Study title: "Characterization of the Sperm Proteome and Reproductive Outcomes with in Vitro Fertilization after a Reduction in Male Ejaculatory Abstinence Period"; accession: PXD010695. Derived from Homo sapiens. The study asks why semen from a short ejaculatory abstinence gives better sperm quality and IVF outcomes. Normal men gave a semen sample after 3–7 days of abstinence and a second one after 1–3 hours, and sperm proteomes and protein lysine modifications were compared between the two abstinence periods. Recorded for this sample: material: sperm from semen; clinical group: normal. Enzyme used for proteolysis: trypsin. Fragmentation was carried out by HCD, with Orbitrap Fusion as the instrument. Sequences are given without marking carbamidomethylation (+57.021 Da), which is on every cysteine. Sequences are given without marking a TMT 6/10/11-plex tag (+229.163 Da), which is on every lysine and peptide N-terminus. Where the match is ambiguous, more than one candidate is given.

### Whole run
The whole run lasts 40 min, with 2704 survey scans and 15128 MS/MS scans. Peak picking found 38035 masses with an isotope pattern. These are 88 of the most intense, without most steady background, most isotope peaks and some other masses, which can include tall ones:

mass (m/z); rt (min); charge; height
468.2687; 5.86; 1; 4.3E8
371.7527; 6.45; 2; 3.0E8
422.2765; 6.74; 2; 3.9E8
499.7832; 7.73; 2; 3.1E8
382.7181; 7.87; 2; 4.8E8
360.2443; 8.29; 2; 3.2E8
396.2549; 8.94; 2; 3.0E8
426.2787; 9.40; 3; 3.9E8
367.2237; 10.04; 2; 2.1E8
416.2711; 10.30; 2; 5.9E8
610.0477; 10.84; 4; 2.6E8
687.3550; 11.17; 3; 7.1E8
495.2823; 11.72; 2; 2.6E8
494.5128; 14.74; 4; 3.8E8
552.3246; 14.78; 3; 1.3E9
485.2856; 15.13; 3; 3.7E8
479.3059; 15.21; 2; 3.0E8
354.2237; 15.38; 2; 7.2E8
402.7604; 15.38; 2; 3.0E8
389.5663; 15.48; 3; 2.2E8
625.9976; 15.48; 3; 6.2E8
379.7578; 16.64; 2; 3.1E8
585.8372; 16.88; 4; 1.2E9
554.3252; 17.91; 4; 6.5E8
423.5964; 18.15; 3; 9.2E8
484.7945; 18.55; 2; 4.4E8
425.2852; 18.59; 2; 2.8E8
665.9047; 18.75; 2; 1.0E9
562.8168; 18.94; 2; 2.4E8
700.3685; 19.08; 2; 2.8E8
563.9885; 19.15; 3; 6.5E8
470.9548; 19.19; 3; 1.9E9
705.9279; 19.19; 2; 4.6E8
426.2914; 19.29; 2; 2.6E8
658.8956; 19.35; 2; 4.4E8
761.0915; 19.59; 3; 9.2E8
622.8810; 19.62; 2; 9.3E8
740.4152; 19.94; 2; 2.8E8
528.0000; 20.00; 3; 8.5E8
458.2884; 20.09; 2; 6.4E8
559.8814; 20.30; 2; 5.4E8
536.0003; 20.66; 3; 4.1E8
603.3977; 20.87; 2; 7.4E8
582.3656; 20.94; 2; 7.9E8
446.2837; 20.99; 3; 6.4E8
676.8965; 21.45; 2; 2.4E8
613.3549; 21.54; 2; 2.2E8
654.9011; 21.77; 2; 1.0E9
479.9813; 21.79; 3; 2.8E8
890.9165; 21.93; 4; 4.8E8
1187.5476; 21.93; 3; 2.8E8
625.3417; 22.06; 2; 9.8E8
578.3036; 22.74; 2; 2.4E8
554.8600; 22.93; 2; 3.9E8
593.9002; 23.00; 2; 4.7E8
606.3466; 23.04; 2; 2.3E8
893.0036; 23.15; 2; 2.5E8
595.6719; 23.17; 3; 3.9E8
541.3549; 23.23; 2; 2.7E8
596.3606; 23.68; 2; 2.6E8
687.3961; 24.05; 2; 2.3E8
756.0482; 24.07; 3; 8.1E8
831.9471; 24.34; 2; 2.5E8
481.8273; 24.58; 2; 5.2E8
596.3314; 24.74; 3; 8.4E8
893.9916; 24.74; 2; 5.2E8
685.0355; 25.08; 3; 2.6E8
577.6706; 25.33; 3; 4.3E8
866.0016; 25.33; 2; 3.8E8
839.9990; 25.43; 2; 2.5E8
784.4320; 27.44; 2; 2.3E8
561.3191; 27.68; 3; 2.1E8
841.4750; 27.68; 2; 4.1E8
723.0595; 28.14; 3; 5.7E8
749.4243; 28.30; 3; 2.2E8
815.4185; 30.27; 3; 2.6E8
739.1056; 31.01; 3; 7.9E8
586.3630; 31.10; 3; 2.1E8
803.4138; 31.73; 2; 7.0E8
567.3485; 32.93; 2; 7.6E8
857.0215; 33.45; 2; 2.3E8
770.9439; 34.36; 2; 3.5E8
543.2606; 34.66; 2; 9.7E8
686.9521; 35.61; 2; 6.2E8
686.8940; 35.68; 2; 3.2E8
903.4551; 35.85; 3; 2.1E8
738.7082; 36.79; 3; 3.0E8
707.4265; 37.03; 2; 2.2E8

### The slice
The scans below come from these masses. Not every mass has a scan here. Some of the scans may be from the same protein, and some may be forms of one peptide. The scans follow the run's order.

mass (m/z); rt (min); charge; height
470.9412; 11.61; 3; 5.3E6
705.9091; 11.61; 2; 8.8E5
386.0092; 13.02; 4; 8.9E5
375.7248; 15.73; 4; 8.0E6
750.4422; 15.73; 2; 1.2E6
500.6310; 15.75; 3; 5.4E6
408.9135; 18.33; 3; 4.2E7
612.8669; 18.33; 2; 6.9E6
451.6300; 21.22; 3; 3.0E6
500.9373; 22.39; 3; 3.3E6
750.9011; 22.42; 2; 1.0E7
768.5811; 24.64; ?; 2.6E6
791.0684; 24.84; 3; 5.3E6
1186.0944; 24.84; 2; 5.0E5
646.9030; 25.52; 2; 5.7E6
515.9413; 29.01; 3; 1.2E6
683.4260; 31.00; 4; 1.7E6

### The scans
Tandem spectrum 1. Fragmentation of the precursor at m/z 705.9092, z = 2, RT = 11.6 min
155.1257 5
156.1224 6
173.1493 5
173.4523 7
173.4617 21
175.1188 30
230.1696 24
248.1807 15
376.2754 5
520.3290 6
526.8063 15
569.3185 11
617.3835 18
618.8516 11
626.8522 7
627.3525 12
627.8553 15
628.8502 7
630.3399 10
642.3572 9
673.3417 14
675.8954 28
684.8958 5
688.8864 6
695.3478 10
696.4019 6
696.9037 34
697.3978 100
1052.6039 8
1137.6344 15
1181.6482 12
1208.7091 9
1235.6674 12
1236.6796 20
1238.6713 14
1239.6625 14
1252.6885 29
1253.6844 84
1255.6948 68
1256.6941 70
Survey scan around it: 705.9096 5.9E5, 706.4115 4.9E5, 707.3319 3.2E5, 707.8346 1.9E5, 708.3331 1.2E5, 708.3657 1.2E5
Rank 1: EKGYSNVR
ID confidence: 0.98
Runners-up: none found
Source protein: Golgi-associated RAB2 interactor protein 3 (GARIN3, Q8TC56)
Peaks accounted for: 697.3978 [prec-NH3(2+)], 696.9037 [prec-H2O(2+)], 175.1188 [y1], 230.1696 [whole tag], 526.8063 [y7(2+)], 1137.6344 [b6], 569.3185 [b6(2+)], 618.8516 [b7(2+)], 695.3478 [y6], 1052.6039 [y7]

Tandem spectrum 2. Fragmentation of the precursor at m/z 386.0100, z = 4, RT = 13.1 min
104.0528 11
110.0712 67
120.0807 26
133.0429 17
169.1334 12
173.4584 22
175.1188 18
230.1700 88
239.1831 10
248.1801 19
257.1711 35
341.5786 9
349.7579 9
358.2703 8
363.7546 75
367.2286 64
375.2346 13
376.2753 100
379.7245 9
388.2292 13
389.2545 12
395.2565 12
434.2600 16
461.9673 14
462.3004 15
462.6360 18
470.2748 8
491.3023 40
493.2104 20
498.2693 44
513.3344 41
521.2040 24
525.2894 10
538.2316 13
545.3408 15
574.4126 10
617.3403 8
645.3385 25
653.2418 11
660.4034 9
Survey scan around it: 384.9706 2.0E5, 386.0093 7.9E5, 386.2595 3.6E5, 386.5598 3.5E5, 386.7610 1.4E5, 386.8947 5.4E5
Rank 1: unassigned

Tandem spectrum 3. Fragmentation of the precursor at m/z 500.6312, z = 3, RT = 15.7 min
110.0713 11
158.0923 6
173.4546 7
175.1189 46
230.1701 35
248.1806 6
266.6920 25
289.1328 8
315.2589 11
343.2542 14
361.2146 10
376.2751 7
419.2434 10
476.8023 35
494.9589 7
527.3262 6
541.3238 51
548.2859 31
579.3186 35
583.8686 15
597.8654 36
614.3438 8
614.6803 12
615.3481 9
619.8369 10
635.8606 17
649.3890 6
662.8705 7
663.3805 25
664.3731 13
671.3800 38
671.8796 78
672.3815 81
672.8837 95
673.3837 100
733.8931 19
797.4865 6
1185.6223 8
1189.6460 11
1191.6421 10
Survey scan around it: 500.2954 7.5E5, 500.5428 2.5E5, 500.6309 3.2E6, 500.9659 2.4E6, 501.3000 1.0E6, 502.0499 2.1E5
Rank 1: IHKDEIMR
ID confidence: 0.99
Runners-up: none found
Source protein: Dynein regulatory complex subunit 3 (DRC3, Q9H069)
Peaks accounted for: 541.3238 [b5(2+)], 175.1189 [y1], 597.8654 [b6(2+)], 476.8023 [b4(2+)], 230.1701 [whole tag], 579.3186 [y7(2+)], 548.2859 [y4], 663.3805 [b7(2+)], 343.2542 [b1], 315.2589 [a1], 110.0713 [imm. H], 419.2434 [y3], 289.1328 [y2-NH3], 494.9589 [prec-NH3(3+)], 158.0923 [y1-NH3]

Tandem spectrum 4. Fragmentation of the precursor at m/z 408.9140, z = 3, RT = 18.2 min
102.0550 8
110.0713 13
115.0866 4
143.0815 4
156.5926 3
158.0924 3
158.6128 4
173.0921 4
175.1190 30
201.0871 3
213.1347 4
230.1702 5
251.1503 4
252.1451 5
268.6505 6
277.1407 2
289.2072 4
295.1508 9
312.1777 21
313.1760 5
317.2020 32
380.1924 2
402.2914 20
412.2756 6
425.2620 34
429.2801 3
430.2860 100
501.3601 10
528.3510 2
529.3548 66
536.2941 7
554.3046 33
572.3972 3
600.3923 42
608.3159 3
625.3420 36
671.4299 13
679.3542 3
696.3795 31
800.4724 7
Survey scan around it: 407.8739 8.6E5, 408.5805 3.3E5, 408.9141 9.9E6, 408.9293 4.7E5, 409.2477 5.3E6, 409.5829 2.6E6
Rank 1: SLVAAELHR
ID confidence: 0.99
Runners-up: none found
Source protein: Golgi-associated RAB2 interactor protein 3 (GARIN3, Q8TC56)
Peaks accounted for: 430.2860 [b2], 529.3548 [b3], 600.3923 [b4], 625.3420 [y5], 425.2620 [y3], 554.3046 [y4], 317.2020 [b1], 696.3795 [y6], 175.1190 [y1], 312.1777 [y2], 402.2914 [a2], 110.0713 [imm. H], 671.4299 [b5], 501.3601 [a3], 295.1508 [y2-NH3], 102.0550 [imm. E], 536.2941 [y4-H2O], 800.4724 [b6], 268.6505 [y4-H2O(2+)], 412.2756 [b2-H2O], 230.1702 [whole tag], 313.1760 [y5(2+)], 213.1347 [y3(2+)], 251.1503 [int LH], 115.0866 [int AA-CO], 289.2072 [a1], 173.0921 [int AE-CO], 143.0815 [int AA], 201.0871 [int AE], 156.5926 [y2(2+)], 572.3972 [a4], 158.0924 [y1-NH3], 608.3159 [y5-NH3], 679.3542 [y6-NH3], 380.1924 [int ELH]

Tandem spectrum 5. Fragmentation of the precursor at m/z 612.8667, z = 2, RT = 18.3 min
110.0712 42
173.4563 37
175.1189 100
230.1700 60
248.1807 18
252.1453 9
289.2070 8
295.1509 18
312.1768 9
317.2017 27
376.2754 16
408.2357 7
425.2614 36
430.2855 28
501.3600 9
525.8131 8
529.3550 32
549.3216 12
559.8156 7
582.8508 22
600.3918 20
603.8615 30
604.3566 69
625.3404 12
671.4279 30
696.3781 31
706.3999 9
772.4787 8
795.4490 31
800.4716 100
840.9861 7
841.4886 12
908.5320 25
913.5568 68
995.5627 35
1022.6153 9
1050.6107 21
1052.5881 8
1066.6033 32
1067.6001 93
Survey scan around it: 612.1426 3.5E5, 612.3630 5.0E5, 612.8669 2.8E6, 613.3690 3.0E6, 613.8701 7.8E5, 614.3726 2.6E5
The same neutral mass as scan 4, in a different charge state and at about the same time. Shared peaks include that scan's b4, b5, b6, y1, y2, y3, y5 and y6.
Rank 1: SLVAAELHR
ID confidence: 0.99
Runners-up: none found
Source protein: Golgi-associated RAB2 interactor protein 3 (GARIN3, Q8TC56)
Peaks accounted for: 800.4716 [b6], 175.1189 [y1], 604.3566 [prec-NH3(2+)], 913.5568 [b7], 230.1700 [whole tag], 110.0712 [imm. H], 425.2614 [y3], 529.3550 [b3], 795.4490 [y7], 696.3781 [y6], 671.4279 [b5], 603.8615 [prec-H2O(2+)], 430.2855 [b2], 317.2017 [b1], 908.5320 [y8], 1050.6107 [b8], 600.3918 [b4], 295.1509 [y2-NH3], 625.3404 [y5], 312.1768 [y2], 501.3600 [a3], 1022.6153 [a8], 525.8131 [b8(2+)], 289.2070 [a1], 772.4787 [a6], 408.2357 [y3-NH3]

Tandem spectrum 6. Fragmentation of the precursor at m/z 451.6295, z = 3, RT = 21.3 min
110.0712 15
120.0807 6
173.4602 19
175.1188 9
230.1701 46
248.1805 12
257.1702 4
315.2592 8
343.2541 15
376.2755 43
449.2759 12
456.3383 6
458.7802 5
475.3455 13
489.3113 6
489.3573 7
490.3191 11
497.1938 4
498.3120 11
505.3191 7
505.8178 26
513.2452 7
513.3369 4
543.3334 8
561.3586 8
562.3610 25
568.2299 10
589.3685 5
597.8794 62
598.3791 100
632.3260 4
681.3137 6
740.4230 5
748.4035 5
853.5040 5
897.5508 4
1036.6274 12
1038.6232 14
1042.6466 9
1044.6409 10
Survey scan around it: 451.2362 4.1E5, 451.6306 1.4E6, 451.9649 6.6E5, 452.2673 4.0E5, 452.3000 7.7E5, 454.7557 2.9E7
Rank 1: LIDRIHK
ID confidence: 0.60
Runners-up: IIHRDLK 0.30
Different peptides fit this precursor.
Source protein: Dynein regulatory complex subunit 3 (DRC3, Q9H069), if the peptide is right
Peaks accounted for (first sequence): 230.1701 [whole tag], 376.2755 [y1], 505.8178 [y6(2+)], 343.2541 [b1], 110.0712 [imm. H], 449.2759 [y5(2+)], 315.2592 [a1], 456.3383 [b2], 489.3113 [b6(2+)], 257.1702 [y2(2+)], 897.5508 [y5], 513.3369 [y2]

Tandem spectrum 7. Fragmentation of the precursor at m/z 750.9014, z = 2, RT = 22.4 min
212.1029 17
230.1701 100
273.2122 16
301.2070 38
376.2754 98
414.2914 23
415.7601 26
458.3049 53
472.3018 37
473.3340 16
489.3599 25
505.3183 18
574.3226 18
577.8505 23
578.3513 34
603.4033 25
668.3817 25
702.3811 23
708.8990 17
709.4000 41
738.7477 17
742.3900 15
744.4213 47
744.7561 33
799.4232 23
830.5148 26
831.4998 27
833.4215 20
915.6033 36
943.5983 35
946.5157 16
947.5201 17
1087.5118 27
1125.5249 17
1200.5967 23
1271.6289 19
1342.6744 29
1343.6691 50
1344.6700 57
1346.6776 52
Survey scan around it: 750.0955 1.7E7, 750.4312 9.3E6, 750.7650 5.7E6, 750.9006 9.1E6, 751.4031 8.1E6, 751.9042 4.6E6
Rank 1: ALCQMYEK
ID confidence: 0.99
Runners-up: none found
Source protein: TBC1 domain family member 21 (TBC1D21, Q8IYX1)
Peaks accounted for: 230.1701 [whole tag], 376.2754 [y1], 301.2070 [b1], 1087.5118 [y6], 668.3817 [y3], 702.3811 [b4], 414.2914 [b2], 799.4232 [y4], 1200.5967 [y7], 833.4215 [b5], 505.3183 [y2], 574.3226 [b3], 1125.5249 [b7], 273.2122 [a1], 742.3900 [prec-NH3(2+)]
Apparently also in the isolation window: KGEGLPNFDNNNIK, charge 3, m/z 749.76; its peaks: 489.3599 [y2], 603.4033 [y3], 830.5148 [b4], 943.5983 [b5], 946.5157 [y6]

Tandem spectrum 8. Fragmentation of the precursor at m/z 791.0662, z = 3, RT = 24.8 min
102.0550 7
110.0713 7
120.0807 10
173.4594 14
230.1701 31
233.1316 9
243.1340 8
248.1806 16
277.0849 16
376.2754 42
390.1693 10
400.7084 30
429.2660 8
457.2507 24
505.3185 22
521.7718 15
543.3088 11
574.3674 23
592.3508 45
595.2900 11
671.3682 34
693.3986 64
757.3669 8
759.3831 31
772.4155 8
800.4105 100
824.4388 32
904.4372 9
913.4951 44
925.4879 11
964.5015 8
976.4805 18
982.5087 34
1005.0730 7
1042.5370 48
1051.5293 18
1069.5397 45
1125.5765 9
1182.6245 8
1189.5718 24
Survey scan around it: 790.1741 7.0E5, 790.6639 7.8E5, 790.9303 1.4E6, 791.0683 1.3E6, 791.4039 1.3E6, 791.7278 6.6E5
Rank 1: AQGGQELEM(+15.99)ISGTMTSEK
ID confidence: 0.99
Runners-up: none found
Source protein: Golgi-associated RAB2 interactor protein 3 (GARIN3, Q8TC56)
Peaks accounted for: 800.4105 [b6], 693.3986 [y4], 1042.5370 [b8], 1069.5397 [y8], 592.3508 [y3], 913.4951 [b7], 376.2754 [y1], 671.3682 [b5], 982.5087 [y7], 824.4388 [y5], 230.1701 [whole tag], 1189.5718 [b9], 505.3185 [y2], 1051.5293 [y8-H2O], 277.0849 [int EM(+15.99)], 925.4879 [y6], 543.3088 [b4], 390.1693 [int LEM(+15.99)], 1125.5765 [b9-CH4SO], 429.2660 [b2], 1182.6245 [y9], 772.4155 [a6], 964.5015 [y7-H2O], 243.1340 [int EL], 102.0550 [imm. E]

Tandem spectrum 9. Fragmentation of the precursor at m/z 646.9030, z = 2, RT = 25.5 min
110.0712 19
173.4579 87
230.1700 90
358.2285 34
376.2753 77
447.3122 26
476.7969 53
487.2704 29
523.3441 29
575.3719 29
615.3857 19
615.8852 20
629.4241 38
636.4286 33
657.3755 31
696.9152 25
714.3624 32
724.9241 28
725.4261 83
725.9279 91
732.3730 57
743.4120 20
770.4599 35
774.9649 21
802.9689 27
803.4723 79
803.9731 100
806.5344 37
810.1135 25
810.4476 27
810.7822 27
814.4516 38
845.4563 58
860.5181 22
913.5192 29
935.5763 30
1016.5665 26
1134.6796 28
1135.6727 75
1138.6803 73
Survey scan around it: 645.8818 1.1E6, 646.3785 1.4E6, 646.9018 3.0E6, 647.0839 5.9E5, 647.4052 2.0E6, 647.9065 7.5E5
Rank 1: QEGILFK
ID confidence: 0.99
Runners-up: none found
Source protein: Dynein regulatory complex subunit 3 (DRC3, Q9H069)
Peaks accounted for: 230.1700 [whole tag], 376.2753 [y1], 806.5344 [y5], 770.4599 [b5], 358.2285 [b1], 636.4286 [y3], 657.3755 [b4], 935.5763 [y6], 487.2704 [b2], 523.3441 [y2]

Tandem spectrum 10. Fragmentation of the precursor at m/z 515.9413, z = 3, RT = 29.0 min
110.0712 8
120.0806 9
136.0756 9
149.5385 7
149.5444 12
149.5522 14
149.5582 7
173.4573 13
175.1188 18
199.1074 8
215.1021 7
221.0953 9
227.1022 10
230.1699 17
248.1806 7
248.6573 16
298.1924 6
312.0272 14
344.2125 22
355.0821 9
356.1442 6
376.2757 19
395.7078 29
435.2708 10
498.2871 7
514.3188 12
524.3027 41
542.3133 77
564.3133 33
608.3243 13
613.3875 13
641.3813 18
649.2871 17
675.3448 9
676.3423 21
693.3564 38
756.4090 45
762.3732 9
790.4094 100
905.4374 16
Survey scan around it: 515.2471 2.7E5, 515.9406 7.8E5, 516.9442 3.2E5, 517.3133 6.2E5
Rank 1: GGPTVDPEELFR
ID confidence: 0.99
Runners-up: none found
Source protein: DnaJ homolog subfamily A member 3, mitochondrial (DNAJA3, Q96EY1)
Peaks accounted for: 790.4094 [y6], 542.3133 [b4], 756.4090 [b6], 524.3027 [b4-H2O], 693.3564 [y5], 564.3133 [y4], 395.7078 [y6(2+)], 344.2125 [b2], 175.1188 [y1], 641.3813 [b5], 230.1699 [whole tag], 905.4374 [y7], 613.3875 [a5], 514.3188 [a4], 227.1022 [int PE], 435.2708 [y3], 120.0806 [imm. F], 675.3448 [y5-H2O], 199.1074 [int PT], 215.1021 [int VD], 356.1442 [int PEE]

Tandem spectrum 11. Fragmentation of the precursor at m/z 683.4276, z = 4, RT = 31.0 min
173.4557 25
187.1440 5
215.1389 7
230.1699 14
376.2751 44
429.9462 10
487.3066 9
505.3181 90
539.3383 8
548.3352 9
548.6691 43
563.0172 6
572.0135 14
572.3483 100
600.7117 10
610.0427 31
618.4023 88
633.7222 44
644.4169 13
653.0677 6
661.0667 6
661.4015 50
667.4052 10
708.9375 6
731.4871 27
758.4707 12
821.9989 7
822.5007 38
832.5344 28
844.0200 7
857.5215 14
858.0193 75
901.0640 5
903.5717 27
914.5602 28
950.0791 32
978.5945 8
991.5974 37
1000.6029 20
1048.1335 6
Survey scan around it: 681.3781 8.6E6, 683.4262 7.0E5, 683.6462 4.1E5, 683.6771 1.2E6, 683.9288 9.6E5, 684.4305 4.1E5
Rank 1: VKKEDEVQAIATLIEK
ID confidence: 0.99
Runners-up: none found
Source protein: Coiled-coil domain-containing protein 43 (CCDC43, Q96MW1)
Peaks accounted for: 572.3483 [b9(3+)], 505.3181 [y2], 618.4023 [y3], 858.0193 [b9(2+)], 376.2751 [y1], 633.7222 [b11(3+)], 548.6691 [b8(3+)], 822.5007 [b8(2+)], 991.5974 [b12-H2O(2+)], 950.0791 [b11(2+)], 610.0427 [b10(3+)], 914.5602 [b10(2+)], 832.5344 [y5], 731.4871 [y4], 903.5717 [y6], 1000.6029 [b12(2+)], 230.1699 [whole tag], 644.4169 [b5(2+)], 758.4707 [b7(2+)], 667.4052 [b12(3+)], 429.9462 [b5(3+)], 487.3066 [y2-H2O], 215.1389 [int TL], 708.9375 [b6(2+)], 1048.1335 [b13-H2O(2+)], 187.1440 [int TL-CO]

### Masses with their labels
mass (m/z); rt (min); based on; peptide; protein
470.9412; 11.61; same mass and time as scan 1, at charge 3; EKGYSNVR; GARIN3
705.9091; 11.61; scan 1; EKGYSNVR; GARIN3
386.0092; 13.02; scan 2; unlabelled; -
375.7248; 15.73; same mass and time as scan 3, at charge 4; IHKDEIMR; DRC3
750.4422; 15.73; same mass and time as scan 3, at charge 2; IHKDEIMR; DRC3
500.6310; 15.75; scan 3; IHKDEIMR; DRC3
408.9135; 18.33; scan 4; SLVAAELHR; GARIN3
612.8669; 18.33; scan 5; SLVAAELHR; GARIN3
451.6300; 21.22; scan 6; LIDRIHK (uncertain); DRC3, if the peptide is right
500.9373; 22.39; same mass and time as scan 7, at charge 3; ALCQMYEK; TBC1D21
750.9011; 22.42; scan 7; ALCQMYEK; TBC1D21
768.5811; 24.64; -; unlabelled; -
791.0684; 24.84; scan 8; AQGGQELEM(+15.99)ISGTMTSEK; GARIN3
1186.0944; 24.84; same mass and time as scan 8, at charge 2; AQGGQELEM(+15.99)ISGTMTSEK; GARIN3
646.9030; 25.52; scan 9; QEGILFK; DRC3
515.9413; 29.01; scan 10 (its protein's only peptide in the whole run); GGPTVDPEELFR; DNAJA3 (rests on one peptide)
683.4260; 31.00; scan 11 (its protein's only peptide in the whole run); VKKEDEVQAIATLIEK; CCDC43 (rests on one peptide)

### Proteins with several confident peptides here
- Scans 1, 4, 5 and 8: 3 peptides of Golgi-associated RAB2 interactor protein 3 (GARIN3, Q8TC56). These scans cover residues 200-208, 482-489 and 577-594 of its 605 residues.
- Scans 3 and 9: 2 peptides of Dynein regulatory complex subunit 3 (DRC3, Q9H069). These scans cover residues 37-43 and 487-494 of its 523 residues. Scan 6 may belong here too.